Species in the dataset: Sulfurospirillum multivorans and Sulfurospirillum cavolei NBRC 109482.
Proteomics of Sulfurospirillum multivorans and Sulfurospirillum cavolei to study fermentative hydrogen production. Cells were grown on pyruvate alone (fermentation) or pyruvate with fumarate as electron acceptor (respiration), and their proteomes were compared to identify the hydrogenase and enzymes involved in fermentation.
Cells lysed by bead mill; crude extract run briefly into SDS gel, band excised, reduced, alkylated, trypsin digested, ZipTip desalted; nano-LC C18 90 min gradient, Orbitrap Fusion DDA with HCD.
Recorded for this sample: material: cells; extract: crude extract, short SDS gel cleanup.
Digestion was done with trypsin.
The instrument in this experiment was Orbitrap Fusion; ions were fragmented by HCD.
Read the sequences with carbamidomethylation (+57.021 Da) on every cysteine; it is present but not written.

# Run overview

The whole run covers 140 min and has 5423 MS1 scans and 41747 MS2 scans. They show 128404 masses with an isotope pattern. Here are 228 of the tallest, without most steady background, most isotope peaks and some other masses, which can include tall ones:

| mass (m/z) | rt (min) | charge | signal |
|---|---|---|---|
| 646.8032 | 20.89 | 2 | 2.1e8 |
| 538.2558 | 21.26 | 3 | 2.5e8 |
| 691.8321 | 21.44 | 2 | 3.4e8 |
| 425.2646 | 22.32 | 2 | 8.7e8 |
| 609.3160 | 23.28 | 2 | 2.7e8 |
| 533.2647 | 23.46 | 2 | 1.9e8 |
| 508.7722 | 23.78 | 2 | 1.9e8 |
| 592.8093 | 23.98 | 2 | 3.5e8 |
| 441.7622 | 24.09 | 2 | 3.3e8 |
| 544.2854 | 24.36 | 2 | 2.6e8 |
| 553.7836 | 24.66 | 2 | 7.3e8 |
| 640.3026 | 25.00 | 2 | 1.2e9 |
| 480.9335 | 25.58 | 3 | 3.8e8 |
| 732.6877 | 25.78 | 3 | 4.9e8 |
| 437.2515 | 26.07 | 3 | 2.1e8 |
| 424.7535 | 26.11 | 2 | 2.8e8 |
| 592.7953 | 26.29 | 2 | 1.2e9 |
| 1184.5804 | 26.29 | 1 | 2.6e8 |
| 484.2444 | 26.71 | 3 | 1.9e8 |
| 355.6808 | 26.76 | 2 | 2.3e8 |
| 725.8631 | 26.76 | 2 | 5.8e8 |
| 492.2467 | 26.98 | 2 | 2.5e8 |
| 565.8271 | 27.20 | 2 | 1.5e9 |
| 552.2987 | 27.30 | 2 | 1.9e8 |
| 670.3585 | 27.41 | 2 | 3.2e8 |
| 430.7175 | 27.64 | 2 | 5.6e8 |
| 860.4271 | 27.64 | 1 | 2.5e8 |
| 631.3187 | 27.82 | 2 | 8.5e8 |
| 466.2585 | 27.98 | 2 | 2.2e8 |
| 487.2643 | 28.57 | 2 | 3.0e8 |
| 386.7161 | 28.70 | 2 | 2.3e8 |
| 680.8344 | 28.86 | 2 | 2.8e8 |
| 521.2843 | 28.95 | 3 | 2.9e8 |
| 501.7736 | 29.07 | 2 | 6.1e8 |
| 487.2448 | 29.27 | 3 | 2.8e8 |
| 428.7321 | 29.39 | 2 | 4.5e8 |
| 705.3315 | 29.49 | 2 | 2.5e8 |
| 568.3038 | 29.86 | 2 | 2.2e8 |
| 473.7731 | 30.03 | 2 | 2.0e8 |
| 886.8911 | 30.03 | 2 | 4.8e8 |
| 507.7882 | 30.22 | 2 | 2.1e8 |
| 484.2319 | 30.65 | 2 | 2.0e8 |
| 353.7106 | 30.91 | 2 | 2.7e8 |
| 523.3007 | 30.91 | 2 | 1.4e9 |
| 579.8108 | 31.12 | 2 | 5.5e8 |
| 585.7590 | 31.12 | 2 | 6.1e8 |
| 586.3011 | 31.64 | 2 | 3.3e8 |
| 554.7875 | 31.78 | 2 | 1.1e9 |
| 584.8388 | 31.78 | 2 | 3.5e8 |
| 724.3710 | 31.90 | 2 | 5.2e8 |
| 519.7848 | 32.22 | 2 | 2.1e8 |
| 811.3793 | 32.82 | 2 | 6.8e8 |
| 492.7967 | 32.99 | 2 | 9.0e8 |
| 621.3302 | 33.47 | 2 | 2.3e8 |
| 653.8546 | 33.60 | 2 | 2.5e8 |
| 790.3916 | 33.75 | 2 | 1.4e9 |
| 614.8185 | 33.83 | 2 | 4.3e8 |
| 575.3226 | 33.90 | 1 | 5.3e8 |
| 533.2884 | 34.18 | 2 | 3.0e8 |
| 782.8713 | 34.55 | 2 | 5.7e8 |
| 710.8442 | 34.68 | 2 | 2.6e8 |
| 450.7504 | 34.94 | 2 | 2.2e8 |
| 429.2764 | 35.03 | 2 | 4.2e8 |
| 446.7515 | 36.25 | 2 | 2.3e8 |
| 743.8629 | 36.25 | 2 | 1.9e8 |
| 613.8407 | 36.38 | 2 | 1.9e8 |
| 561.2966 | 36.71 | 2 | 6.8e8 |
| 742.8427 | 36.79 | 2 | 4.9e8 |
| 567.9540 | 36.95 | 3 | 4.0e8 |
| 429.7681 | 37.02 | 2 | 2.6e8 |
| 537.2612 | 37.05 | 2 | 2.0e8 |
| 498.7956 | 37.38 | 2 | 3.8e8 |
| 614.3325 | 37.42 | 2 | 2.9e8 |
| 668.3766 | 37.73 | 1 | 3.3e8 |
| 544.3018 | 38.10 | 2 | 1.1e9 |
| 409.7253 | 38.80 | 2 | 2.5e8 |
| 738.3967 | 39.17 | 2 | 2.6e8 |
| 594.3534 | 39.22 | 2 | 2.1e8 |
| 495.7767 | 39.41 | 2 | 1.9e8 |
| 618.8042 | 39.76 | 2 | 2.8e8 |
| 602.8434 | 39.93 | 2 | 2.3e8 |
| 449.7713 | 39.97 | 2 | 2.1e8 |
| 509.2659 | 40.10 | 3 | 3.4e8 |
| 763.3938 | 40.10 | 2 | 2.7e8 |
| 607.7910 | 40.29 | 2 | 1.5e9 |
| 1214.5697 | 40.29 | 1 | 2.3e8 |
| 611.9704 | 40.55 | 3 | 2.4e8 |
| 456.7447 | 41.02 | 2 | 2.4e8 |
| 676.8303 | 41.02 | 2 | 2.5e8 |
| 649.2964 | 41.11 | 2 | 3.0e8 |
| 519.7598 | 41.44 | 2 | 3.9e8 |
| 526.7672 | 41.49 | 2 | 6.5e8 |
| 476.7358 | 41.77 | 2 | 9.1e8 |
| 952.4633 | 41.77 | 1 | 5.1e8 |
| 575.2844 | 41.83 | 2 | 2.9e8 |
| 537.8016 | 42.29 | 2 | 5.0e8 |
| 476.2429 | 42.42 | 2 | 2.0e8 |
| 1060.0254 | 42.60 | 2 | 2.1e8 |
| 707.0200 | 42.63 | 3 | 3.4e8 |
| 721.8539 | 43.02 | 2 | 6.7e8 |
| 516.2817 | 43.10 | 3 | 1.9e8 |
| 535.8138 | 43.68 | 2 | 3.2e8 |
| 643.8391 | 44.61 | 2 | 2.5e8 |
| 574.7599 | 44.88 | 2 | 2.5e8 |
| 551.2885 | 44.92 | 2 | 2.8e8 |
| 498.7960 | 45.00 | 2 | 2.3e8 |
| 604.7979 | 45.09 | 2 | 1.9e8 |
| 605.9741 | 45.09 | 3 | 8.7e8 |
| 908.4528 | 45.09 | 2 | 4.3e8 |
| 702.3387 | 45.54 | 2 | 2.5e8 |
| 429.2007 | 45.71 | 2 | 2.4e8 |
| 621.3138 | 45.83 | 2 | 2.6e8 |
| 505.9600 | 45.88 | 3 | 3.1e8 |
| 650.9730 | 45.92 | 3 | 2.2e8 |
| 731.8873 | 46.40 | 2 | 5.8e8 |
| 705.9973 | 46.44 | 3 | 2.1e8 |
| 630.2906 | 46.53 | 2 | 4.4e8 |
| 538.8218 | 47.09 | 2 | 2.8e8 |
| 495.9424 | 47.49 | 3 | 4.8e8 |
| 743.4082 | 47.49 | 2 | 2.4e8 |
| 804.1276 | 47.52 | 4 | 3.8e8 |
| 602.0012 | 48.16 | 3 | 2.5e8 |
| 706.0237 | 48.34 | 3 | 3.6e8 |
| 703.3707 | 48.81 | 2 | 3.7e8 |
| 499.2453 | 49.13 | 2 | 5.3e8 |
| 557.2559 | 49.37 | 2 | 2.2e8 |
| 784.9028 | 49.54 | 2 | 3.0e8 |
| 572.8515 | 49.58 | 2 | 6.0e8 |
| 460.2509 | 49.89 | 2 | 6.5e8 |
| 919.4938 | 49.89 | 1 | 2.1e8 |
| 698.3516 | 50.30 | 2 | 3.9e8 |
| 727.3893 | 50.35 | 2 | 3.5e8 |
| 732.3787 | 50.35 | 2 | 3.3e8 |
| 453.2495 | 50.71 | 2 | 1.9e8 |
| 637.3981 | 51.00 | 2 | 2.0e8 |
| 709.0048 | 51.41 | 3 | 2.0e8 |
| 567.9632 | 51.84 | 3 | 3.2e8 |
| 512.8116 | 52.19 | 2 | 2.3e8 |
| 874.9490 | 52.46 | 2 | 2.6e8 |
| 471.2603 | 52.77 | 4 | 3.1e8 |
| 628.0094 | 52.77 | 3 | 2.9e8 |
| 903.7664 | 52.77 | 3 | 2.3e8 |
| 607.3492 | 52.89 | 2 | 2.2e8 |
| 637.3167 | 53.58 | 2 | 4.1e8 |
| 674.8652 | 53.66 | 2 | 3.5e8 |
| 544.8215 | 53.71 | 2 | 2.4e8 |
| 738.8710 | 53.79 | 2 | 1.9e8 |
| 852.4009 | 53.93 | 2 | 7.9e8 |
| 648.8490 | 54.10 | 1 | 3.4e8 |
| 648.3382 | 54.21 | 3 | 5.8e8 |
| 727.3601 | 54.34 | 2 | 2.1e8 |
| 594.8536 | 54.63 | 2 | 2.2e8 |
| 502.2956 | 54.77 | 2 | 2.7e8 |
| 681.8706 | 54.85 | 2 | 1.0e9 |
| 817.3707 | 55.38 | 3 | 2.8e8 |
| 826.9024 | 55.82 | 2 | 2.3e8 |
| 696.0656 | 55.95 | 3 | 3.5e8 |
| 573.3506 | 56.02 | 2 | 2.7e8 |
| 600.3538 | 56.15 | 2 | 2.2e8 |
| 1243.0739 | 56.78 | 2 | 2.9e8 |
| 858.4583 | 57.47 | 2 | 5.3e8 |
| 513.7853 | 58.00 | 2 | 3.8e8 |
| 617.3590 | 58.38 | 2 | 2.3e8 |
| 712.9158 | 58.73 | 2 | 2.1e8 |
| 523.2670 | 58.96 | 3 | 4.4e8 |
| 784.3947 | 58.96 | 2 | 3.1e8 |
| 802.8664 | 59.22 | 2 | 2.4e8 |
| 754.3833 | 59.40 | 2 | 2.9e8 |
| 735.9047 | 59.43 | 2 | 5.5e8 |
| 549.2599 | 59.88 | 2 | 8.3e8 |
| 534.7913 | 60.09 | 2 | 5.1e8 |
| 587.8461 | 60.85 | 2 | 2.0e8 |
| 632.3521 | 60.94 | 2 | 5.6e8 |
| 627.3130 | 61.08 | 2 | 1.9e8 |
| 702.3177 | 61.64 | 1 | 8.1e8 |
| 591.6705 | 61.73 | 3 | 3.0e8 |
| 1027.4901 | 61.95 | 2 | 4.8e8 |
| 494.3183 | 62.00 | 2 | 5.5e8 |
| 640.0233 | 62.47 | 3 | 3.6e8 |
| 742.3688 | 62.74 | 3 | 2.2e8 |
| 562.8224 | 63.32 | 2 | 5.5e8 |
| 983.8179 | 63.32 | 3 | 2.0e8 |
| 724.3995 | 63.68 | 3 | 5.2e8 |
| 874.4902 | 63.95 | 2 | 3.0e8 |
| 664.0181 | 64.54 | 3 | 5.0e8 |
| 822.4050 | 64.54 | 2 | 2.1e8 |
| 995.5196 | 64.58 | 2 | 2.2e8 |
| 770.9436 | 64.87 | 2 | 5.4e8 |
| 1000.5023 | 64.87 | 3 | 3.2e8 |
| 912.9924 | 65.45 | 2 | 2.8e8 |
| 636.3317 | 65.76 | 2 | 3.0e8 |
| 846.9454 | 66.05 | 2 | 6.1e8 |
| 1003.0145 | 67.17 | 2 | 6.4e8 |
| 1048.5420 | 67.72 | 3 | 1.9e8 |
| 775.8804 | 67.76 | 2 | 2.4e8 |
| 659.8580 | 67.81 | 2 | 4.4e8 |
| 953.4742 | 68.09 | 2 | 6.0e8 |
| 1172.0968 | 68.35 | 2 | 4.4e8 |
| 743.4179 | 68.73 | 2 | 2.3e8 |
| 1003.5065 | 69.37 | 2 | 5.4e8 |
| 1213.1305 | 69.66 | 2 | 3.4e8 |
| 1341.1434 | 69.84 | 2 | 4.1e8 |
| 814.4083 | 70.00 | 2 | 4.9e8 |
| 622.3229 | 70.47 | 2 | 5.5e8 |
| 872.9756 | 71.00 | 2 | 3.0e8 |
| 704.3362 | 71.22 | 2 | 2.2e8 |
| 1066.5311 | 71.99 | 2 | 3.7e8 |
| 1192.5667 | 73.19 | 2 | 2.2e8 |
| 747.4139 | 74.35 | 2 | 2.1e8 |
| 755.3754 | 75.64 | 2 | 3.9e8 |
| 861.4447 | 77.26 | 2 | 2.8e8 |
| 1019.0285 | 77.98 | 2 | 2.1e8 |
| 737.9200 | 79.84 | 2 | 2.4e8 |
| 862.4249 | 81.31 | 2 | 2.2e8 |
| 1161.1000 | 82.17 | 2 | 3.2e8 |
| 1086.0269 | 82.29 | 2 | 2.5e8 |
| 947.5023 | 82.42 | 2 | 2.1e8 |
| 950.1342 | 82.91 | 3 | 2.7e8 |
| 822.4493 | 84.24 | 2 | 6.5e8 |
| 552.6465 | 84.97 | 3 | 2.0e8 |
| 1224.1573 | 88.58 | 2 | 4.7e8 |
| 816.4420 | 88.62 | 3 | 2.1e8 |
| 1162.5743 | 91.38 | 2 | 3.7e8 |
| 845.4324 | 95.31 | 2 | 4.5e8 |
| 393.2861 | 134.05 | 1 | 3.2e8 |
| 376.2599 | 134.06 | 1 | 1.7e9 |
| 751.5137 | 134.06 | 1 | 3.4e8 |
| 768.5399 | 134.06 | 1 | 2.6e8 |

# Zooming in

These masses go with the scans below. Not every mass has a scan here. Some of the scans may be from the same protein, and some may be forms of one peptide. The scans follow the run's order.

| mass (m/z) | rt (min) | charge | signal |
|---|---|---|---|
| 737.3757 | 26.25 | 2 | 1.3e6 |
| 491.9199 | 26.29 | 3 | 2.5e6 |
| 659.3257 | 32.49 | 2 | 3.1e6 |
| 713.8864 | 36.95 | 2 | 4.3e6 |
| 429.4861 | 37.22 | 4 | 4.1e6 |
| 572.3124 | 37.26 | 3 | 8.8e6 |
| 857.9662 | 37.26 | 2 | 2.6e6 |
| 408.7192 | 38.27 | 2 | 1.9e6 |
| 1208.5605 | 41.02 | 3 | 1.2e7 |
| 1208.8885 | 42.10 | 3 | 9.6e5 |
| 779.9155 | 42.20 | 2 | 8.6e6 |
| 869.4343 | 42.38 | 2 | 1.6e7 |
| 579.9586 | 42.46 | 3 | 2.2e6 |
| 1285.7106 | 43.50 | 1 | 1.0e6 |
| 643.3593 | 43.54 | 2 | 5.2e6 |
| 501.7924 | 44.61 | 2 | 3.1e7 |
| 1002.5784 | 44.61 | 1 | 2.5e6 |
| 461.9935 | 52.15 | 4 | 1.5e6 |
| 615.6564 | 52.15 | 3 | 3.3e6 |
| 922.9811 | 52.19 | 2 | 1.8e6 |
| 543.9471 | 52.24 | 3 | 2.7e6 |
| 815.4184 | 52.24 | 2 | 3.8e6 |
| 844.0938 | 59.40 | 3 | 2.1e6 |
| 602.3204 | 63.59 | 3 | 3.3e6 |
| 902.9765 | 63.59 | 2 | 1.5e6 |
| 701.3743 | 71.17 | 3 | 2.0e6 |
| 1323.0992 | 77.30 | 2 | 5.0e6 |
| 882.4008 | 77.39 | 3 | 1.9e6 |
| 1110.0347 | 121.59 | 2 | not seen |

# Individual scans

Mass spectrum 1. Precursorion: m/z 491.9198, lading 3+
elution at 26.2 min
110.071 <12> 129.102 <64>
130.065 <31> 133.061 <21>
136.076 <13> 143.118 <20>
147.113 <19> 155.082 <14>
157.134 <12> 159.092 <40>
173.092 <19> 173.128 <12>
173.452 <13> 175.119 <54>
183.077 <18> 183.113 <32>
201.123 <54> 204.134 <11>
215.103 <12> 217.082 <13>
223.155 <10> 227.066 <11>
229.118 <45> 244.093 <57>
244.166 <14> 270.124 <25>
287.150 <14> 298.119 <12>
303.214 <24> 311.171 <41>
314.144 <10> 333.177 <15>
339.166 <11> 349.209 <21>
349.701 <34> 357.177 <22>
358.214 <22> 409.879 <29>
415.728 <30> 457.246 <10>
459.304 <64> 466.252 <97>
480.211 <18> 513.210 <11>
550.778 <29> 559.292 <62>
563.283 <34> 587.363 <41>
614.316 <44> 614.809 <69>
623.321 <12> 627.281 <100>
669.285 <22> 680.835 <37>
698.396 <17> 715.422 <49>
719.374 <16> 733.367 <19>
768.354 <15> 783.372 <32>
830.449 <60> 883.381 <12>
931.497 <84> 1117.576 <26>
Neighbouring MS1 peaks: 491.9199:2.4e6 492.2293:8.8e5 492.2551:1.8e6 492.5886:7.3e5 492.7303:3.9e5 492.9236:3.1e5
Proposed peptides:
  LDQWTDQQGVKR	99%
What each peak is: 175.119 y1 | 303.214 y2 | 459.304 y4 | 587.363 y5 | 715.422 y6 | 358.214 y6^2 | 830.449 y7 | 415.728 y7^2 | 931.497 y8 | 466.252 y8^2 | 1117.576 y9 | 559.292 y9^2 | 623.321 y10^2 | 680.835 y11^2 | 229.118 b2 | 357.177 b3 | 698.396 y6-NH3 | 349.701 y6-NH3^2 | 457.246 y8-H2O^2 | 550.778 y9-NH3^2 | 614.316 y10-H2O^2 | 614.809 y10-NH3^2 | 339.166 b3-H2O | 627.281 b5-NH3 | 201.123 a2 | 217.082 internal TD | 244.093 internal DQ | 314.144 internal QQG | 159.092 Imm-W

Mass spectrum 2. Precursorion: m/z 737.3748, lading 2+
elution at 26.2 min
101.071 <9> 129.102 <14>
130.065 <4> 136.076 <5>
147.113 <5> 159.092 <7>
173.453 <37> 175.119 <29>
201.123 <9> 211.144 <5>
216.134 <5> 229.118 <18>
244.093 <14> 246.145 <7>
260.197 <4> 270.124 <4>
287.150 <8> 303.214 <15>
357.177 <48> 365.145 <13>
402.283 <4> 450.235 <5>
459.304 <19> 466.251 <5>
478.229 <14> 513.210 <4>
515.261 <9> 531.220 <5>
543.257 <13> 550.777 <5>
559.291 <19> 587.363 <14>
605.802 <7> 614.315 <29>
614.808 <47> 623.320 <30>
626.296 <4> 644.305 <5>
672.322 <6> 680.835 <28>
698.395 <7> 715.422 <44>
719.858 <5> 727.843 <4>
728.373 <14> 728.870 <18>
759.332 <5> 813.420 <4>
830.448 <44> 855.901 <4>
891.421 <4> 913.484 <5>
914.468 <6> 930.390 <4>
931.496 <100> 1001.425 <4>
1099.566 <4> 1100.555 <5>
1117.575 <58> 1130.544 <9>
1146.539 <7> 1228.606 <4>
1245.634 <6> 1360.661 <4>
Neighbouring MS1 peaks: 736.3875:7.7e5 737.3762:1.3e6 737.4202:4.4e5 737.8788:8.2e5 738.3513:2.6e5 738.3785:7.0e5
The same neutral mass as scan 1, at another charge and at about the same time. The peaks in common include scan 1's y6, y7, y8, y8^2, y9, y9^2, y10^2 and y11^2.
Proposed peptides:
  LDQWTDQQGVKR	99%
What each peak is: 175.119 y1 | 303.214 y2 | 402.283 y3 | 459.304 y4 | 587.363 y5 | 715.422 y6 | 830.448 y7 | 931.496 y8 | 466.251 y8^2 | 1117.575 y9 | 559.291 y9^2 | 1245.634 y10 | 623.320 y10^2 | 1360.661 y11 | 680.835 y11^2 | 229.118 b2 | 357.177 b3 | 543.257 b4 | 644.305 b5 | 759.332 b6 | 698.395 y6-NH3 | 813.420 y7-NH3 | 913.484 y8-H2O | 914.468 y8-NH3 | 1099.566 y9-H2O | 1100.555 y9-NH3 | 550.777 y9-NH3^2 | 1228.606 y10-NH3 | 614.315 y10-H2O^2 | 614.808 y10-NH3^2 | 672.322 y11-NH3^2 | 626.296 b5-H2O | 201.123 a2 | 515.261 a4 | 728.373 prec-H2O^2 | 728.870 prec-NH3^2 | 244.093 internal DQ | 531.220 internal DQWT | 101.071 Imm-Q | 159.092 Imm-W

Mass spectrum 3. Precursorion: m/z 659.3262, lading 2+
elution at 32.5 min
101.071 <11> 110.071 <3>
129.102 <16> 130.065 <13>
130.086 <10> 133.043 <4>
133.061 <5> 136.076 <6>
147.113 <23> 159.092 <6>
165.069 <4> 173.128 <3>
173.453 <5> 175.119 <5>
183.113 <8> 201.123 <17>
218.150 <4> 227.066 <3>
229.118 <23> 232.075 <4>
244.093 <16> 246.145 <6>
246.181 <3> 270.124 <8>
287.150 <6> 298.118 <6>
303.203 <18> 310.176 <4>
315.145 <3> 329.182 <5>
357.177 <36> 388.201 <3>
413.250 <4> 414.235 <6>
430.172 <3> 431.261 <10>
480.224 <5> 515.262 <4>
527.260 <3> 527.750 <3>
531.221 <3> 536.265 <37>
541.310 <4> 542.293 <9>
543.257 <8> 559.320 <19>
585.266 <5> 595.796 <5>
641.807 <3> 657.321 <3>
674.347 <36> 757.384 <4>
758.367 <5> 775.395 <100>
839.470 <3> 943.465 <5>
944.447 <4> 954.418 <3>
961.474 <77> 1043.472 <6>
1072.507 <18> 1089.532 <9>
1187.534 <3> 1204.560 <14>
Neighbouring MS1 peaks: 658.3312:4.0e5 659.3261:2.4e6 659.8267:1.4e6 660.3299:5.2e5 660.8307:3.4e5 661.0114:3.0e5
Compared with scan 2, the neutral mass is about 156.10 Da lighter. The peaks in common include that scan's b2, b3 and b4. Moved by the same mass: that scan's y2 to 147.113 (y1 here), y3 to 246.181 (y2 here), y4 to 303.203 (y3 here), y5 to 431.261 (y4 here), y6 to 559.320 (y5 here).
Proposed peptides:
  LDQWTDQQGVK	99%
What each peak is: 147.113 y1 | 246.181 y2 | 303.203 y3 | 431.261 y4 | 559.320 y5 | 674.347 y6 | 775.395 y7 | 388.201 y7^2 | 961.474 y8 | 1089.532 y9 | 1204.560 y10 | 229.118 b2 | 357.177 b3 | 543.257 b4 | 129.102 y1-H2O | 130.086 y1-NH3 | 413.250 y4-H2O | 414.235 y4-NH3 | 542.293 y5-NH3 | 657.321 y6-NH3 | 757.384 y7-H2O | 758.367 y7-NH3 | 943.465 y8-H2O | 944.447 y8-NH3 | 1072.507 y9-NH3 | 536.265 y9-H2O^2 | 1187.534 y10-NH3 | 201.123 a2 | 329.182 a3 | 515.262 a4 | 244.093 internal DQ | 287.150 internal QW-CO | 315.145 internal QW | 430.172 internal DQW | 531.221 internal DQWT | 101.071 Imm-Q | 159.092 Imm-W

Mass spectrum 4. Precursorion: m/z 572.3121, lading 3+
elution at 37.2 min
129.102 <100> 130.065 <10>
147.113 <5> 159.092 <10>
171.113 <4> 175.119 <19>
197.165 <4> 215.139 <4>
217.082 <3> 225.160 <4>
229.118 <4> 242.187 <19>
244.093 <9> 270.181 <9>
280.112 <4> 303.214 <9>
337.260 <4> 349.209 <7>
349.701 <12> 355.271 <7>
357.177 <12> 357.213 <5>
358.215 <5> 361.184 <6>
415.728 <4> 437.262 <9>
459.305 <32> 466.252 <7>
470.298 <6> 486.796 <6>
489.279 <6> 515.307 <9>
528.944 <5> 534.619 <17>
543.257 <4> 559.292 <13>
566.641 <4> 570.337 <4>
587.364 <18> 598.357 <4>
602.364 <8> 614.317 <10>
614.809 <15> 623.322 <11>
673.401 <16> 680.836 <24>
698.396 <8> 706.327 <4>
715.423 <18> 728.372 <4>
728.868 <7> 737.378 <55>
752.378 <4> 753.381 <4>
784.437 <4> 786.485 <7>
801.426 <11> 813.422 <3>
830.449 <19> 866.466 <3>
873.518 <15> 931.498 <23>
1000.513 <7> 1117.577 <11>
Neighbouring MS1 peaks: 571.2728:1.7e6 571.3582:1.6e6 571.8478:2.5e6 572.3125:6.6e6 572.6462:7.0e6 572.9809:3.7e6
Relative to scan 1, this peptide measures about 241.18 Da heavier. Recurring here: scan 1's y7, y7^2, y8, y8^2, y9, y9^2, y10^2 and y11^2. Shifted by that mass: that scan's b2 to 470.298 (b4 here), b3 to 598.357 (b5 here).
Proposed peptides:
  LKLDQWTDQQGVKR	99%
What each peak is: 175.119 y1 | 303.214 y2 | 459.305 y4 | 587.364 y5 | 715.423 y6 | 358.215 y6^2 | 830.449 y7 | 415.728 y7^2 | 931.498 y8 | 466.252 y8^2 | 1117.577 y9 | 559.292 y9^2 | 623.322 y10^2 | 680.836 y11^2 | 737.378 y12^2 | 801.426 y13^2 | 534.619 y13^3 | 242.187 b2 | 355.271 b3 | 470.298 b4 | 598.357 b5 | 784.437 b6 | 1000.513 b8 | 570.337 y5-NH3 | 698.396 y6-NH3 | 349.701 y6-NH3^2 | 813.422 y7-NH3 | 614.317 y10-H2O^2 | 614.809 y10-NH3^2 | 728.372 y12-H2O^2 | 728.868 y12-NH3^2 | 225.160 b2-NH3 | 337.260 b3-H2O | 566.641 prec-NH3^3 | 217.082 internal TD | 229.118 internal LD | 244.093 internal DQ | 357.177 internal LDQ | 543.257 internal LDQW | 159.092 Imm-W
Further peaks fit a co-eluting peptide: LGVSLALKGER (2+), giving 171.113 b2 | 270.181 b3 | 357.213 b4 | 361.184 y3 | 489.279 y4 | 602.364 y5 | 673.401 y6 | 786.485 y7 | 873.518 y8

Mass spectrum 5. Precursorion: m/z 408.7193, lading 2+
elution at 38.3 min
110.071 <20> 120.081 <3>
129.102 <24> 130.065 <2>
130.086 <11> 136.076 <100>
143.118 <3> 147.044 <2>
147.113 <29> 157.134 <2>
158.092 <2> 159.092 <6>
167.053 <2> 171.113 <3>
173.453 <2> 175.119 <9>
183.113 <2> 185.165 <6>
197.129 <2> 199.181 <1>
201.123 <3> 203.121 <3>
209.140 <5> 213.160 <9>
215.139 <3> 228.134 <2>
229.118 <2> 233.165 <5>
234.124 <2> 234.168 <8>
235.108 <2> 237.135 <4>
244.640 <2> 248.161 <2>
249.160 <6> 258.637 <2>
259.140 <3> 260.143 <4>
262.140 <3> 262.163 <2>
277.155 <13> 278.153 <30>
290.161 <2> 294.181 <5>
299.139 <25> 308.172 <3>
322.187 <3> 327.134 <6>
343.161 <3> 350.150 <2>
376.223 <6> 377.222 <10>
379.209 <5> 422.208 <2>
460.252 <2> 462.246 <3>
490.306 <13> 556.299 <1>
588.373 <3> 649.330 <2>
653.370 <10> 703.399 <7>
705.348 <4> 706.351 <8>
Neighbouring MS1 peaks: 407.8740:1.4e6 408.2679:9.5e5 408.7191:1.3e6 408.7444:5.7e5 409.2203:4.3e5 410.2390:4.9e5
Proposed peptides: unidentified

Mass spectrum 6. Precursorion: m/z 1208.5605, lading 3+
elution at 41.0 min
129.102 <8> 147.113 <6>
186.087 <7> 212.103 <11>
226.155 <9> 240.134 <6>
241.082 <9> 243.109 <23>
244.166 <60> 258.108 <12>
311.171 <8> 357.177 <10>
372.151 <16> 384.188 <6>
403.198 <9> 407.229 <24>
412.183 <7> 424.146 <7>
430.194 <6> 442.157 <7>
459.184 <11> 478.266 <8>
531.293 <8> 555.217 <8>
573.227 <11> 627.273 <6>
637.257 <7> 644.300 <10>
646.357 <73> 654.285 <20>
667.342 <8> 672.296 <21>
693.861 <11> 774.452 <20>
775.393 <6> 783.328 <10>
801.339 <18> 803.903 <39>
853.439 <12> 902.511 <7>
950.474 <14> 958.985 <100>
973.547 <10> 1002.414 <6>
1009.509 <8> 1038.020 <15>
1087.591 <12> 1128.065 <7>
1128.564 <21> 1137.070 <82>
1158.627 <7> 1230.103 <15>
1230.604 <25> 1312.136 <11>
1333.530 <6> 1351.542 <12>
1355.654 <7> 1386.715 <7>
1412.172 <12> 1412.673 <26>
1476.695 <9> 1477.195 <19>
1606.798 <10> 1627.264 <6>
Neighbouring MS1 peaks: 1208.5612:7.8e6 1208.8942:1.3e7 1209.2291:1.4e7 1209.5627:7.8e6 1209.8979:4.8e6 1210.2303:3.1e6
Proposed peptides:
  GGQESGGVEGGSYGEPTGTPNVGYNNANAQKPAAYPK	99%
What each peak is: 147.113 y1 | 244.166 y2 | 407.229 y3 | 478.266 y4 | 646.357 y6 | 774.452 y7 | 902.511 y8 | 973.547 y9 | 1087.591 y10 | 1158.627 y11 | 1386.715 y13 | 693.861 y13^2 | 775.393 y14^2 | 1606.798 y15 | 803.903 y15^2 | 853.439 y16^2 | 958.985 y18^2 | 1009.509 y19^2 | 1038.020 y20^2 | 1137.070 y22^2 | 1230.103 y24^2 | 1412.172 y28^2 | 1476.695 y29^2 | 243.109 b3 | 372.151 b4 | 459.184 b5 | 573.227 b7 | 672.296 b8 | 801.339 b9 | 1002.414 b12 | 1351.542 b15 | 129.102 y1-H2O | 226.155 y2-H2O | 950.474 y18-NH3^2 | 1128.065 y22-H2O^2 | 1128.564 y22-NH3^2 | 442.157 b5-NH3 | 555.217 b7-H2O | 654.285 b8-H2O | 783.328 b9-H2O | 1333.530 b15-H2O | 644.300 a8 | 186.087 internal GQ | 212.103 internal PN | 240.134 internal PAA | 258.108 internal QE | 311.171 internal PNV | 357.177 internal PTGT | 403.198 internal PAAY | 1230.604 y24^2 13C | 1412.673 y28^2 13C | 1477.195 y29^2 13C

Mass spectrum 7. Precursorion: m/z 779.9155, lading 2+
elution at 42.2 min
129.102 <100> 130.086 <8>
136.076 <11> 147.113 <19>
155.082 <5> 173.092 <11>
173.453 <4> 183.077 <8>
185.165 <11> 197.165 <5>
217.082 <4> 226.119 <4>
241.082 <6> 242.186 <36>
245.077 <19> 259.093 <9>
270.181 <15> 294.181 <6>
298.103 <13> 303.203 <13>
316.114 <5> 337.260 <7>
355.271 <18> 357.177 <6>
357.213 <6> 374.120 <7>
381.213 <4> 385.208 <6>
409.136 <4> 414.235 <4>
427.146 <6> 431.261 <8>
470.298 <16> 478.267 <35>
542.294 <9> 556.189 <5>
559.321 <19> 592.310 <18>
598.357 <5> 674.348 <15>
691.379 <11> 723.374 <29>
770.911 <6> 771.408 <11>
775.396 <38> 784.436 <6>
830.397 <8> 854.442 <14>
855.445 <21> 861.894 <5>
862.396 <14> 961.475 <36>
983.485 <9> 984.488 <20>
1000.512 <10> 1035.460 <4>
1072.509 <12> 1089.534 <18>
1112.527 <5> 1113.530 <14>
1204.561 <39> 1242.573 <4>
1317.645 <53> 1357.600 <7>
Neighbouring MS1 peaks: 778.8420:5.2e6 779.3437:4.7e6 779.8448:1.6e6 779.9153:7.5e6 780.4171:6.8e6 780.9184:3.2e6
Compared with scan 4, the neutral mass is about 156.10 Da lighter. Recurring here: that scan's b2, b3, b4, b5, b6 and b8. Shifted by that mass: that scan's y2 to 147.113 (y1 here), y4 to 303.203 (y3 here), y5 to 431.261 (y4 here), y6 to 559.321 (y5 here), y7 to 674.348 (y6 here).
Proposed peptides:
  LKLDQWTDQQGVK	99%
What each peak is: 147.113 y1 | 303.203 y3 | 431.261 y4 | 559.321 y5 | 674.348 y6 | 775.396 y7 | 961.475 y8 | 1089.534 y9 | 1204.561 y10 | 1317.645 y11 | 723.374 y12^2 | 242.186 b2 | 355.271 b3 | 470.298 b4 | 598.357 b5 | 784.436 b6 | 1000.512 b8 | 129.102 y1-H2O | 130.086 y1-NH3 | 414.235 y4-NH3 | 542.294 y5-NH3 | 1072.509 y9-NH3 | 337.260 b3-H2O | 983.485 b8-NH3 | 770.911 prec-H2O^2 | 771.408 prec-NH3^2 | 217.082 internal TD | 357.177 internal LDQ | 357.213 internal KLD
Further peaks fit a co-eluting peptide: EADEEEYVNPSFK (2+), giving 294.181 y2 | 316.114 b3 | 381.213 y3 | 478.267 y4 | 592.310 y5 | 691.379 y6 | 854.442 y7 | 1112.527 y9

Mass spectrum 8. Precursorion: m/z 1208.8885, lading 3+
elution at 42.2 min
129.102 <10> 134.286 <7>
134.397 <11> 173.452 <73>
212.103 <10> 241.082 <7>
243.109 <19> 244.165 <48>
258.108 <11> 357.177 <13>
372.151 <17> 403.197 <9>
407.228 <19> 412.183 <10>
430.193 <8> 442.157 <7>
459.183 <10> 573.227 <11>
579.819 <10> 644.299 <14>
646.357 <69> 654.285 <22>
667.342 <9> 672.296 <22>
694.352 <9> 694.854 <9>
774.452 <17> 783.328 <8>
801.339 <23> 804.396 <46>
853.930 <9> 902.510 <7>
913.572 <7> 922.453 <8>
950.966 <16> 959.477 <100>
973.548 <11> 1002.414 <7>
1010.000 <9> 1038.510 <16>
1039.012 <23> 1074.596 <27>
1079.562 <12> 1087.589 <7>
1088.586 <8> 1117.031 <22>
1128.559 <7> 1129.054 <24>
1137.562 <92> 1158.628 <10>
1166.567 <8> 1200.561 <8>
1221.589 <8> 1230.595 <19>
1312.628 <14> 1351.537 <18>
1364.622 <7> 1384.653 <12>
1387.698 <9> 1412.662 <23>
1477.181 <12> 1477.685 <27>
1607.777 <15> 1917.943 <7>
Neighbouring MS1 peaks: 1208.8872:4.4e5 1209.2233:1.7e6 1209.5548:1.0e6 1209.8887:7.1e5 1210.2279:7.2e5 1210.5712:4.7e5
Relative to scan 6, this peptide measures about 0.98 Da heavier. The peaks in common include scan 6's y2, y3, y6, y7, y8, y9, y10 and y11. Shifted by that mass, divided by the ion's charge: that scan's y13 to 1387.698, y13^2 to 694.352, y15 to 1607.777, y15^2 to 804.396, y16^2 to 853.930.
Proposed peptides:
  GGQESGGVEGGSYGEPTGTPNVGYNN(+0.98)ANAQKPAAYPK	65%
  GGQESGGVEGGSYGEPTGTPNVGYN(+0.98)NANAQKPAAYPK	30%
The doubt is over which residue is modified.
What each peak is (first sequence): 244.165 y2 | 407.228 y3 | 646.357 y6 | 774.452 y7 | 902.510 y8 | 973.548 y9 | 1087.589 y10 | 1158.628 y11 | 579.819 y11^2 | 1387.698 y13 | 694.352 y13^2 | 1607.777 y15 | 804.396 y15^2 | 853.930 y16^2 | 1917.943 y18 | 959.477 y18^2 | 1010.000 y19^2 | 1038.510 y20^2 | 1137.562 y22^2 | 1230.595 y24^2 | 1412.662 y28^2 | 1477.181 y29^2 | 243.109 b3 | 372.151 b4 | 459.183 b5 | 573.227 b7 | 672.296 b8 | 801.339 b9 | 1002.414 b12 | 1351.537 b15 | 129.102 y1-H2O | 950.966 y18-NH3^2 | 1128.559 y22-H2O^2 | 1129.054 y22-NH3^2 | 1221.589 y24-H2O^2 | 442.157 b5-NH3 | 654.285 b8-H2O | 783.328 b9-H2O | 644.299 a8 | 212.103 internal PN | 258.108 internal QE | 357.177 internal PTGT | 403.197 internal PAAY | 694.854 y13^2 13C | 1039.012 y20^2 13C | 1088.586 y10 13C | 1477.685 y29^2 13C

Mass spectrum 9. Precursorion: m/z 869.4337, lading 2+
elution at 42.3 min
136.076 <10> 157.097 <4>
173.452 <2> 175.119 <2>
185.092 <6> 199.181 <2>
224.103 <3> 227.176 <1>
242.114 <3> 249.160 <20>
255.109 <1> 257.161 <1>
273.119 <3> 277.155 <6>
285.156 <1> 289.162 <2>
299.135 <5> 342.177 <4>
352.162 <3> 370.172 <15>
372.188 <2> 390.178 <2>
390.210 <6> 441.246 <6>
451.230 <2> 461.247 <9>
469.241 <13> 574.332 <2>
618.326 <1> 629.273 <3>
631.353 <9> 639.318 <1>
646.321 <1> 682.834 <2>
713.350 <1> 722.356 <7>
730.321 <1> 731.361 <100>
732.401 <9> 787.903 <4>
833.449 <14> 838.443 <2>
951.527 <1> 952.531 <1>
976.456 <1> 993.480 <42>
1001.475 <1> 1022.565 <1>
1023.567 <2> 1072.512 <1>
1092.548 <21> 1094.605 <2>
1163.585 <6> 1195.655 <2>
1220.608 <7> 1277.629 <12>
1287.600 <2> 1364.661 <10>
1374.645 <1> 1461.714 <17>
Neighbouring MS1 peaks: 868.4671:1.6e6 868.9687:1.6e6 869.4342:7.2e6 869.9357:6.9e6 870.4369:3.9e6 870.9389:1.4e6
Proposed peptides:
  YLPSGGAVCTTGLATNR	99%
What each peak is: 175.119 y1 | 289.162 y2 | 390.210 y3 | 574.332 y5 | 631.353 y6 | 732.401 y7 | 833.449 y8 | 993.480 y9 | 1092.548 y10 | 1163.585 y11 | 1220.608 y12 | 639.318 y13^2 | 1364.661 y14 | 682.834 y14^2 | 1461.714 y15 | 731.361 y15^2 | 787.903 y16^2 | 277.155 b2 | 646.321 b7 | 1277.629 b13 | 976.456 y9-NH3 | 722.356 y15-H2O^2 | 249.160 a2 | 618.326 a7 | 157.097 internal PS-CO | 185.092 internal PS | 224.103 internal PSG-H2O | 242.114 internal PSG | 273.119 internal SGGA | 285.156 internal GGAV | 299.135 internal PSGG | 370.172 internal PSGGA | 469.241 internal PSGGAV | 136.076 Imm-Y

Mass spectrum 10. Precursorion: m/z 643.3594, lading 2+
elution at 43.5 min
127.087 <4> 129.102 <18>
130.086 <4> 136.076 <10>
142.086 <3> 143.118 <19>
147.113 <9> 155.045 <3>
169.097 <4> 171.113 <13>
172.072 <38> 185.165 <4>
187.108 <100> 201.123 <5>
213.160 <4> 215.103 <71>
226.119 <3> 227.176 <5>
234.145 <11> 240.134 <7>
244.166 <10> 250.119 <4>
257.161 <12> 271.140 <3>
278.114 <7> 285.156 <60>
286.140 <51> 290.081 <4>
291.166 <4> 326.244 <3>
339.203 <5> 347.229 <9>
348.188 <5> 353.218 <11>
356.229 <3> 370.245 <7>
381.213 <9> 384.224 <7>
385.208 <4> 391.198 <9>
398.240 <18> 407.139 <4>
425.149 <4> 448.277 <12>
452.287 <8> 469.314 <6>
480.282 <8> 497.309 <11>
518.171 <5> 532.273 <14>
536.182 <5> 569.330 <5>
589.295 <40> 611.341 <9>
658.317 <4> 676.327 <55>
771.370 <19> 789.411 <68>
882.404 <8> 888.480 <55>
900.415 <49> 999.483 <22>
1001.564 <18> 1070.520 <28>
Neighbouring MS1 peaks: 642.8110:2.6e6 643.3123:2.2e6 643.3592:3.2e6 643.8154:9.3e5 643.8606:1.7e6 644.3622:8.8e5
Proposed peptides:
  GNLLVLSGPSGSGK	99%
What each peak is: 147.113 y1 | 291.166 y3 | 348.188 y4 | 532.273 y6 | 589.295 y7 | 676.327 y8 | 789.411 y9 | 888.480 y10 | 1001.564 y11 | 172.072 b2 | 285.156 b3 | 398.240 b4 | 497.309 b5 | 129.102 y1-H2O | 130.086 y1-NH3 | 187.108 y2-NH3 | 658.317 y8-H2O | 155.045 b2-NH3 | 381.213 b4-NH3 | 480.282 b5-NH3 | 257.161 a3 | 370.245 a4 | 469.314 a5 | 185.165 internal LV-CO | 201.123 internal LS | 213.160 internal LV | 227.176 internal LL | 326.244 internal LLV
Further peaks fit a co-eluting peptide: DVAVECYTLSK (2+), giving 215.103 b2 | 234.145 y2 | 286.140 b3 | 347.229 y3 | 385.208 b4 | 448.277 y4 | 611.341 y5 | 771.370 y6 | 900.415 y7 | 999.483 y8 | 1070.520 y9

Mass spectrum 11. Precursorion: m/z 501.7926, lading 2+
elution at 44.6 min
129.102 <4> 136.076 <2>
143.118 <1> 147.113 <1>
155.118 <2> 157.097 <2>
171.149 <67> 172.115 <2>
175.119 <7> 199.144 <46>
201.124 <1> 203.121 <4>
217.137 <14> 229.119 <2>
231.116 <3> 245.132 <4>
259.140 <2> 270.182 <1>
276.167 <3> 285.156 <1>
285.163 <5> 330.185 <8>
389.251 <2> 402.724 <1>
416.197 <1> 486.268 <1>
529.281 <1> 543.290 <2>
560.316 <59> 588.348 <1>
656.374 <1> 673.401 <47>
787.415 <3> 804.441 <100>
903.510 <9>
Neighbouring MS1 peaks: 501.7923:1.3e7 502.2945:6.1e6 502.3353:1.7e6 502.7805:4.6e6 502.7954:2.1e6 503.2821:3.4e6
Proposed peptides:
  VVMLGNLTR	99%
What each peak is: 175.119 y1 | 276.167 y2 | 389.251 y3 | 560.316 y5 | 673.401 y6 | 804.441 y7 | 402.724 y7^2 | 903.510 y8 | 199.144 b2 | 330.185 b3 | 259.140 y2-NH3 | 486.268 y4-NH3 | 543.290 y5-NH3 | 656.374 y6-NH3 | 787.415 y7-NH3 | 171.149 a2 | 203.121 internal VM-CO | 217.137 internal ML-CO | 231.116 internal VM | 245.132 internal ML | 285.156 internal LGN | 416.197 internal MLGN

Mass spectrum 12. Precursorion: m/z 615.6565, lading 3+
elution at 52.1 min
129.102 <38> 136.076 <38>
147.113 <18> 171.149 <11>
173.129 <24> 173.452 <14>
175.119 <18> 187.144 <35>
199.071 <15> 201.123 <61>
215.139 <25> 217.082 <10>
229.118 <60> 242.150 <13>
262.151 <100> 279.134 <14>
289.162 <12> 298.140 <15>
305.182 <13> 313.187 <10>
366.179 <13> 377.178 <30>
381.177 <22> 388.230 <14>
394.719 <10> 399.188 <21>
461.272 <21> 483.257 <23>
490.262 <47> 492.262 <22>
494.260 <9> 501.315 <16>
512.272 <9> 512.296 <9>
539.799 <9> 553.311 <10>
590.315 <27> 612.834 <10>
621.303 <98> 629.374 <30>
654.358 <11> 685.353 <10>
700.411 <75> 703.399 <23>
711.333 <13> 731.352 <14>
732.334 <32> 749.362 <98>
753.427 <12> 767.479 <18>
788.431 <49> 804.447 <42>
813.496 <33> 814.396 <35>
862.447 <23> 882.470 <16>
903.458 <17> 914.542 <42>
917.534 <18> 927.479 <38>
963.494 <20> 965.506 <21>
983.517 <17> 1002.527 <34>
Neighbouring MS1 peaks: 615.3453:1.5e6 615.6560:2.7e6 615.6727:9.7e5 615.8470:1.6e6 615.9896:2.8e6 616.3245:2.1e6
Proposed peptides:
  SKHSITVETLQMIDSR	99%
What each peak is: 175.119 y1 | 262.151 y2 | 377.178 y3 | 490.262 y4 | 621.303 y5 | 749.362 y6 | 862.447 y7 | 963.494 y8 | 553.311 b5 | 654.358 b6 | 753.427 b7 | 882.470 b8 | 983.517 b9 | 492.262 b9^2 | 612.834 b11^2 | 731.352 y6-H2O | 732.334 y6-NH3 | 366.179 y6-H2O^2 | 965.506 b9-H2O | 483.257 b9-H2O^2 | 539.799 b10-H2O^2

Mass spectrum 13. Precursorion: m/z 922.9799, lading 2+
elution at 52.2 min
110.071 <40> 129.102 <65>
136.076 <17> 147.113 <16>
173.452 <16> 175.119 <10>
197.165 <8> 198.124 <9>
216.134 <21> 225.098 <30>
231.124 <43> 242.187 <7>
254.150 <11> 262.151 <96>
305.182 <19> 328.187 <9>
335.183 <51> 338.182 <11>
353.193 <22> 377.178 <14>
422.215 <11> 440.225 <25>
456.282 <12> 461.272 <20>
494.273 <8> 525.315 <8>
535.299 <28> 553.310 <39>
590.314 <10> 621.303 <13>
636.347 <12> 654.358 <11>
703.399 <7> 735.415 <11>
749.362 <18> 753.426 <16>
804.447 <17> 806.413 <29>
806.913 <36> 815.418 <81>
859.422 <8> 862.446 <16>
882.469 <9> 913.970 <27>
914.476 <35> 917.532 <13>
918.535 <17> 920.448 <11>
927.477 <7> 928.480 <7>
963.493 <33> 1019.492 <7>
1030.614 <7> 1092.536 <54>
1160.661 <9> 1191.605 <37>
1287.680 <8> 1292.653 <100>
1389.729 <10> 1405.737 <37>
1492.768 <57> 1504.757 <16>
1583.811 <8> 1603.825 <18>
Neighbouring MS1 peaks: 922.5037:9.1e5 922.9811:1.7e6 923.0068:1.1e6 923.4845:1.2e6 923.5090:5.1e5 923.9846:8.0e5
The same neutral mass as scan 12, in a different charge state and at about the same time. Recurring here: scan 12's b8, y1, y2, y3, y5, y6, y7 and y8.
Proposed peptides:
  SKHSITVETLQMIDSR	99%
What each peak is: 175.119 y1 | 262.151 y2 | 377.178 y3 | 621.303 y5 | 749.362 y6 | 862.446 y7 | 963.493 y8 | 1092.536 y9 | 1191.605 y10 | 1292.653 y11 | 1405.737 y12 | 1492.768 y13 | 815.418 y14^2 | 216.134 b2 | 353.193 b3 | 440.225 b4 | 553.310 b5 | 654.358 b6 | 753.426 b7 | 882.469 b8 | 1583.811 b14 | 806.413 y14-H2O^2 | 198.124 b2-H2O | 335.183 b3-H2O | 422.215 b4-H2O | 535.299 b5-H2O | 636.347 b6-H2O | 735.415 b7-H2O | 525.315 a5 | 913.970 prec-H2O^2 | 914.476 prec-NH3^2 | 225.098 internal HS | 338.182 internal HSI | 110.071 Imm-H | 806.913 y14-H2O^2 13C
Further peaks fit a co-eluting peptide: KIVDNDEIITIEGVGTK (2+), giving 147.113 y1 | 242.187 b2 | 305.182 y3 | 456.282 b4 | 461.272 y5 | 590.314 y6 | 703.399 y7 | 804.447 y8 | 917.532 y9 | 927.477 b8 | 1030.614 y10

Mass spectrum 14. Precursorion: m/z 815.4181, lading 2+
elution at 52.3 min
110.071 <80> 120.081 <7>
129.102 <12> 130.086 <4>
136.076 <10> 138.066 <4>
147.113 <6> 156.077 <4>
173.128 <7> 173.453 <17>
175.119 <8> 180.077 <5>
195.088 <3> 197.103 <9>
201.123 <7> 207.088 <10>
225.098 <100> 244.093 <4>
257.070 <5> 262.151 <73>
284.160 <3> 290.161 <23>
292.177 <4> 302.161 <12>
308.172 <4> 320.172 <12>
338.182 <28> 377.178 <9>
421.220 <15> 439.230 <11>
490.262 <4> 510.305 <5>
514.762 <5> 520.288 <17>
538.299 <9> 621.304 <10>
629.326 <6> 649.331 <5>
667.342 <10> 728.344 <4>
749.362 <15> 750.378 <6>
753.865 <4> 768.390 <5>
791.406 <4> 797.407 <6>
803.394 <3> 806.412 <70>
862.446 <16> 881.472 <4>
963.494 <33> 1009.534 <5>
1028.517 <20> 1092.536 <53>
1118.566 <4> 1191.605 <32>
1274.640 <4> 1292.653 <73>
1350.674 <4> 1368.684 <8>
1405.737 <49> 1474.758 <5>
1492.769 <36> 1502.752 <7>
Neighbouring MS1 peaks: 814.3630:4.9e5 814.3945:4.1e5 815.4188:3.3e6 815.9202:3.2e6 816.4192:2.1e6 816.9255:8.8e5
Against scan 13, this peptide measures about 215.12 Da lighter. Recurring here: that scan's y6, y7, y8, y9, y10, y11, y12 and y13. Moved by the same mass: that scan's b4 to 225.098 (b2 here), b5 to 338.182 (b3 here), b6 to 439.230 (b4 here), b7 to 538.299 (b5 here), b8 to 667.342 (b6 here).
Proposed peptides:
  HSITVETLQMIDSR	99%
What each peak is: 175.119 y1 | 262.151 y2 | 377.178 y3 | 490.262 y4 | 621.304 y5 | 749.362 y6 | 862.446 y7 | 963.494 y8 | 1092.536 y9 | 1191.605 y10 | 1292.653 y11 | 1405.737 y12 | 1492.769 y13 | 225.098 b2 | 338.182 b3 | 439.230 b4 | 538.299 b5 | 667.342 b6 | 768.390 b7 | 881.472 b8 | 1009.534 b9 | 1368.684 b12 | 1274.640 y11-H2O | 1474.758 y13-H2O | 207.088 b2-H2O | 320.172 b3-H2O | 421.220 b4-H2O | 520.288 b5-H2O | 649.331 b6-H2O | 750.378 b7-H2O | 1350.674 b12-H2O | 197.103 a2 | 510.305 a5 | 806.412 prec-H2O^2 | 173.128 internal SI-CO | 201.123 internal SI | 110.071 Imm-H

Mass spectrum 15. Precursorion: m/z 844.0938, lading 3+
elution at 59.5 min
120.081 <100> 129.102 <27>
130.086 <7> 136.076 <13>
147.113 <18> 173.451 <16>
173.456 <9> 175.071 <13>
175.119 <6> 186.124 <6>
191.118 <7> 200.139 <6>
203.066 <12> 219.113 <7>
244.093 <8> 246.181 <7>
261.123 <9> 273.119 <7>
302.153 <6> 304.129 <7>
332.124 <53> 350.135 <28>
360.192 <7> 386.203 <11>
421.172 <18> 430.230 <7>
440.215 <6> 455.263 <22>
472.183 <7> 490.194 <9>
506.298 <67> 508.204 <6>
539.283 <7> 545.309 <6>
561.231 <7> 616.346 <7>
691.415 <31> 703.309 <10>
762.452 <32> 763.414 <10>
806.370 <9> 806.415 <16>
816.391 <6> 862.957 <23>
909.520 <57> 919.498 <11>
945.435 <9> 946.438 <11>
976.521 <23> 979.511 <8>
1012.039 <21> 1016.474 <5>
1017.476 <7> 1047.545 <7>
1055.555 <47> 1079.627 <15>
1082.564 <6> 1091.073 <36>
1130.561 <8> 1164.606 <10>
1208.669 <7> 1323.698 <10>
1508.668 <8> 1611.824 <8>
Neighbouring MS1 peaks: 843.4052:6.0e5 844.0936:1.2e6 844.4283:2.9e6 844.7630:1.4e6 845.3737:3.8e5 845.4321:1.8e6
Proposed peptides:
  DSFASANIICKDEGIFAGKPYVK	99%
What each peak is: 147.113 y1 | 246.181 y2 | 506.298 y4 | 691.415 y6 | 762.452 y7 | 909.520 y8 | 455.263 y8^2 | 1079.627 y10 | 1208.669 y11 | 1323.698 y12 | 1611.824 y14 | 806.415 y14^2 | 862.957 y15^2 | 919.498 y16^2 | 976.521 y17^2 | 1012.039 y18^2 | 1055.555 y19^2 | 1091.073 y20^2 | 1164.606 y21^2 | 203.066 b2 | 350.135 b3 | 421.172 b4 | 508.204 b5 | 806.370 b8 | 1508.668 b14 | 129.102 y1-H2O | 130.086 y1-NH3 | 1082.564 y20-NH3^2 | 332.124 b3-H2O | 490.194 b5-H2O | 561.231 b6-H2O | 175.071 a2 | 186.124 internal GK | 191.118 internal FA-CO | 219.113 internal FA | 261.123 internal PY | 273.119 internal SAN | 360.192 internal PYV | 386.203 internal SANI | 120.081 Imm-F | 136.076 Imm-Y

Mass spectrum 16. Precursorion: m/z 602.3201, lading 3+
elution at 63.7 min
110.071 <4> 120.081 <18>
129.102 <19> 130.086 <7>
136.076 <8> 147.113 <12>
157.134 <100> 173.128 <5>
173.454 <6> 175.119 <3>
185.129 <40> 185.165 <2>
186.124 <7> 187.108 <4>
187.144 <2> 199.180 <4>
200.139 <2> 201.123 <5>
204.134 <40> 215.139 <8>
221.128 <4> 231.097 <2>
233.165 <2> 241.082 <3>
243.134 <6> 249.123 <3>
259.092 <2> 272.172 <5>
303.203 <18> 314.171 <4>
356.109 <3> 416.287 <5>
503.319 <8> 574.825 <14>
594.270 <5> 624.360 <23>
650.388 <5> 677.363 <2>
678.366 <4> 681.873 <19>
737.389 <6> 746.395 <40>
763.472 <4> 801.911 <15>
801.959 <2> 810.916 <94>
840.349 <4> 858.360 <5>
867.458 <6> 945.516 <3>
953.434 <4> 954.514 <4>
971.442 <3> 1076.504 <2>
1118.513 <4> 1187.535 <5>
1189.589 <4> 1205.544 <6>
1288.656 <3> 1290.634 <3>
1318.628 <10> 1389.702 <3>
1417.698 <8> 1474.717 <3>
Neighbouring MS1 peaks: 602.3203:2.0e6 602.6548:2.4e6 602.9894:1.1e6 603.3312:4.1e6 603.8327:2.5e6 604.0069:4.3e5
Proposed peptides:
  ALEEDVGRGDLFSLVGK	99%
What each peak is: 147.113 y1 | 204.134 y2 | 303.203 y3 | 416.287 y4 | 503.319 y5 | 650.388 y6 | 763.472 y7 | 574.825 y11^2 | 624.360 y12^2 | 681.873 y13^2 | 746.395 y14^2 | 810.916 y15^2 | 867.458 y16^2 | 185.129 b2 | 314.171 b3 | 129.102 y1-H2O | 130.086 y1-NH3 | 186.124 y2-H2O | 187.108 y2-NH3 | 737.389 y14-H2O^2 | 801.911 y15-H2O^2 | 157.134 a2 | 173.128 internal SL-CO | 201.123 internal SL | 215.139 internal LE-CO | 231.097 internal EE-CO | 241.082 internal EE-H2O | 243.134 internal LE | 259.092 internal EE | 120.081 Imm-F

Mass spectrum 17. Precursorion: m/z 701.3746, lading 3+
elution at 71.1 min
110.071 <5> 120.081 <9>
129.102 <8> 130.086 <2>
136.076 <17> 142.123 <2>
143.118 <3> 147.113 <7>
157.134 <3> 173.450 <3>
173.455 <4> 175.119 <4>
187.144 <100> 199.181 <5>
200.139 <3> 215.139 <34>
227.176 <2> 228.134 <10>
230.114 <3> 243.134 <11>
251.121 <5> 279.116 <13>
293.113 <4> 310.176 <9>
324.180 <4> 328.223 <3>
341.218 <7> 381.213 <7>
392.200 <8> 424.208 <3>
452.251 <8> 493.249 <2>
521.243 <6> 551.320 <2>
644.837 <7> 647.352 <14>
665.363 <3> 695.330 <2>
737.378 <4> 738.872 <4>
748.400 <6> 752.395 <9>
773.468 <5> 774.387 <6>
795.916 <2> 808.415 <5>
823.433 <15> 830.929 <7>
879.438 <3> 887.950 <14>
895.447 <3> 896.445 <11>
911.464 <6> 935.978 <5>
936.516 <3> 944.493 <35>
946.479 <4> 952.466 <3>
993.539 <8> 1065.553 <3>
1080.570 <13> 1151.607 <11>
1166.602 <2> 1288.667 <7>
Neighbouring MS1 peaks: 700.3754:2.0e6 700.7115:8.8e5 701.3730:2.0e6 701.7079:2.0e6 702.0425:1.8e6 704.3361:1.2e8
Proposed peptides:
  TILNLMQHASGIASNVAAYK	99%
What each peak is: 147.113 y1 | 310.176 y2 | 381.213 y3 | 452.251 y4 | 551.320 y5 | 665.363 y6 | 752.395 y7 | 823.433 y8 | 936.516 y9 | 993.539 y10 | 1080.570 y11 | 1151.607 y12 | 1288.667 y13 | 644.837 y13^2 | 774.387 y15^2 | 830.929 y16^2 | 887.950 y17^2 | 944.493 y18^2 | 215.139 b2 | 328.223 b3 | 1166.602 b11 | 129.102 y1-H2O | 130.086 y1-NH3 | 879.438 y17-NH3^2 | 935.978 y18-NH3^2 | 187.144 a2 | 199.181 internal IL-CO | 200.139 internal LN-CO | 227.176 internal IL | 228.134 internal LN | 341.218 internal ILN | 110.071 Imm-H | 136.076 Imm-Y

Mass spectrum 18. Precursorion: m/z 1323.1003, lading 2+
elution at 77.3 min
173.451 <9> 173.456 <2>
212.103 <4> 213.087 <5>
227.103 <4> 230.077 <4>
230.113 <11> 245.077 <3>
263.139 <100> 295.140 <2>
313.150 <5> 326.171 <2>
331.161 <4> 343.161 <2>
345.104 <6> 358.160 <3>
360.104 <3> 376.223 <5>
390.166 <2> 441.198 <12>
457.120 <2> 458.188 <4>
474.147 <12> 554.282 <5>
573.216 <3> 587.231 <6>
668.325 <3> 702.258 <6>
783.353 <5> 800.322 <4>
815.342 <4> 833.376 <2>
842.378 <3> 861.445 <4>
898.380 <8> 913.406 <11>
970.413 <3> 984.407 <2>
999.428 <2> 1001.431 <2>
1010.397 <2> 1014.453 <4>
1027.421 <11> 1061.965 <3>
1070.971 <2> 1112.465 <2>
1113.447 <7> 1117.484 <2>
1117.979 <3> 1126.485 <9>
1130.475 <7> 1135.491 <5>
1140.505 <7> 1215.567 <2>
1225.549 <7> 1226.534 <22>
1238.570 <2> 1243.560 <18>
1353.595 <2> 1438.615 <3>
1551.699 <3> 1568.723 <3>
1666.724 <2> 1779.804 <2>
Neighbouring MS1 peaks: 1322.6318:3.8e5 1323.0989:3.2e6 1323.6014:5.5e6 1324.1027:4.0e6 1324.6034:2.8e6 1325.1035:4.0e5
Proposed peptides:
  QTTPEYSGHEIPDIDINDDEIPF	90%
What each peak is: 263.139 y2 | 376.223 y3 | 230.113 b2 | 331.161 b3 | 1001.431 b9 | 1130.475 b10 | 1243.560 b11 | 1568.723 b14 | 842.378 b15^2 | 1070.971 b19^2 | 1135.491 b20^2 | 212.103 b2-H2O | 213.087 b2-NH3 | 313.150 b3-H2O | 984.407 b9-NH3 | 1112.465 b10-H2O | 1113.447 b10-NH3 | 1225.549 b11-H2O | 1226.534 b11-NH3 | 1438.615 b13-NH3 | 1551.699 b14-NH3 | 1666.724 b15-NH3 | 833.376 b15-H2O^2 | 1779.804 b16-NH3 | 1061.965 b19-H2O^2 | 1126.485 b20-H2O^2 | 1215.567 a11 | 227.103 internal PE | 230.077 internal ND | 245.077 internal DE | 326.171 internal IPD | 343.161 internal DIN | 345.104 internal NDD | 358.160 internal DEI | 360.104 internal DDE | 390.166 internal PEY | 441.198 internal PDID | 458.188 internal DIND | 474.147 internal NDDE | 554.282 internal PDIDI | 668.325 internal PDIDIN

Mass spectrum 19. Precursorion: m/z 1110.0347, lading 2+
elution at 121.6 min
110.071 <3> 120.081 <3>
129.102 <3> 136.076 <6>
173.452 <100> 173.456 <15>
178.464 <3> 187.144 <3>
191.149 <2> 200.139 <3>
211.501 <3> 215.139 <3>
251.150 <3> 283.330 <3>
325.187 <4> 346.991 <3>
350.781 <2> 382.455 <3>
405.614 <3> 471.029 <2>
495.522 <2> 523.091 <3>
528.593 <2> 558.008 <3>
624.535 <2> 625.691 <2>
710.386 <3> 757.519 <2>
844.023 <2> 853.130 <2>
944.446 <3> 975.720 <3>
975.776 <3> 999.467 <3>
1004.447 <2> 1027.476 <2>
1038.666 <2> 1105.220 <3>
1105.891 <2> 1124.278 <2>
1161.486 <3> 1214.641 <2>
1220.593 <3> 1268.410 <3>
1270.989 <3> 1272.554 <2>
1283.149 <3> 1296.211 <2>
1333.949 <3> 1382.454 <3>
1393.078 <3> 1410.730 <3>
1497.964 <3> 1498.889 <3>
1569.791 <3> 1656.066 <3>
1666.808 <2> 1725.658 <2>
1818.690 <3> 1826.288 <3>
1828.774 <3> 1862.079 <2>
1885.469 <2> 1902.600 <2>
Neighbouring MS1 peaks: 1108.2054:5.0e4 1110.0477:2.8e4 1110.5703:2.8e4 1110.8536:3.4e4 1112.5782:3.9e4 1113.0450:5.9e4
Proposed peptides: unknown

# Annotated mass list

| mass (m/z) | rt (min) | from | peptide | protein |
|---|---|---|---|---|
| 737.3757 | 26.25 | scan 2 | LDQWTDQQGVKR | Single-stranded DNA-binding protein (A0AA86ALD3) |
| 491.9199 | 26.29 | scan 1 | LDQWTDQQGVKR | Single-stranded DNA-binding protein (A0AA86ALD3) |
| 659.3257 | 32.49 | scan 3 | LDQWTDQQGVK | Single-stranded DNA-binding protein (A0AA86ALD3) |
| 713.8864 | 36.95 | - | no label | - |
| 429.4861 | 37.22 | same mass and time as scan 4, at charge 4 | LKLDQWTDQQGVKR | Single-stranded DNA-binding protein (A0AA86ALD3) |
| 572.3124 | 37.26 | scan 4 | LKLDQWTDQQGVKR | Single-stranded DNA-binding protein (A0AA86ALD3) |
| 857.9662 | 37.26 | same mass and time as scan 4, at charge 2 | LKLDQWTDQQGVKR | Single-stranded DNA-binding protein (A0AA86ALD3) |
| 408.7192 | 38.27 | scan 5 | no label | - |
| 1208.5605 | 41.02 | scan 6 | GGQESGGVEGGSYGEPTGTPNVGYNNANAQKPAAYPK | Single-stranded DNA-binding protein (A0AA86ALD3) |
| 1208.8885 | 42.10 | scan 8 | GGQESGGVEGGSYGEPTGTPNVGYNN(+0.98)ANAQKPAAYPK (site uncertain) | Single-stranded DNA-binding protein (A0AA86ALD3) |
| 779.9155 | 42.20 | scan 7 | LKLDQWTDQQGVK | Single-stranded DNA-binding protein (A0AA86ALD3) |
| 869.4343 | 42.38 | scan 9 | YLPSGGAVCTTGLATNR | Single-stranded DNA-binding protein (A0AA86ALD3) |
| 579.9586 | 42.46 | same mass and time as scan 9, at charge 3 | YLPSGGAVCTTGLATNR | Single-stranded DNA-binding protein (A0AA86ALD3) |
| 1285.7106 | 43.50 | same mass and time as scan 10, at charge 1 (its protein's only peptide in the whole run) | GNLLVLSGPSGSGK | gmk (rests on one peptide) |
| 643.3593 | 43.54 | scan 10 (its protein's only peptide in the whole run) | GNLLVLSGPSGSGK | gmk (rests on one peptide) |
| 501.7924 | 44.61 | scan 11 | VVMLGNLTR | Single-stranded DNA-binding protein (A0AA86ALD3) |
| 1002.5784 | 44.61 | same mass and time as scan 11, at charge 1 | VVMLGNLTR | Single-stranded DNA-binding protein (A0AA86ALD3) |
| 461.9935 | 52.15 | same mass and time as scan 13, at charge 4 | SKHSITVETLQMIDSR | Single-stranded DNA-binding protein (A0AA86ALD3) |
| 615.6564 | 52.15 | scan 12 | SKHSITVETLQMIDSR | Single-stranded DNA-binding protein (A0AA86ALD3) |
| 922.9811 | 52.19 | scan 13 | SKHSITVETLQMIDSR | Single-stranded DNA-binding protein (A0AA86ALD3) |
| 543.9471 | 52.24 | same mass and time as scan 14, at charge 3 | HSITVETLQMIDSR | Single-stranded DNA-binding protein (A0AA86ALD3) |
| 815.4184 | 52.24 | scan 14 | HSITVETLQMIDSR | Single-stranded DNA-binding protein (A0AA86ALD3) |
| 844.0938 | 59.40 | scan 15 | DSFASANIICKDEGIFAGKPYVK | nadC |
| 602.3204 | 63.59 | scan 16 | ALEEDVGRGDLFSLVGK | nadC |
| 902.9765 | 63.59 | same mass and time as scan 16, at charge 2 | ALEEDVGRGDLFSLVGK | nadC |
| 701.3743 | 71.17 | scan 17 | TILNLMQHASGIASNVAAYK | nadC |
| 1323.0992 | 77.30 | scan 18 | QTTPEYSGHEIPDIDINDDEIPF | Single-stranded DNA-binding protein (A0AA86ALD3) |
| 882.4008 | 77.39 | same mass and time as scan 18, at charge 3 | QTTPEYSGHEIPDIDINDDEIPF | Single-stranded DNA-binding protein (A0AA86ALD3) |
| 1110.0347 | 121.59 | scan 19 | no label | - |

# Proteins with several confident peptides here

- Scans 1, 2, 3, 4, 6, 7, 8, 9, 11, 12, 13, 14 and 18: 10 peptides of Single-stranded DNA-binding protein (SMUL_1098, A0AA86ALD3). These scans cover residues 5-13, 19-35 and 79-168 of its 168 residues.
- Scans 15, 16 and 17: 3 peptides of nicotinate-nucleotide diphosphorylase (carboxylating) (nadC, A0AA86AJ10). These scans cover residues 9-48 and 90-109 of its 276 residues.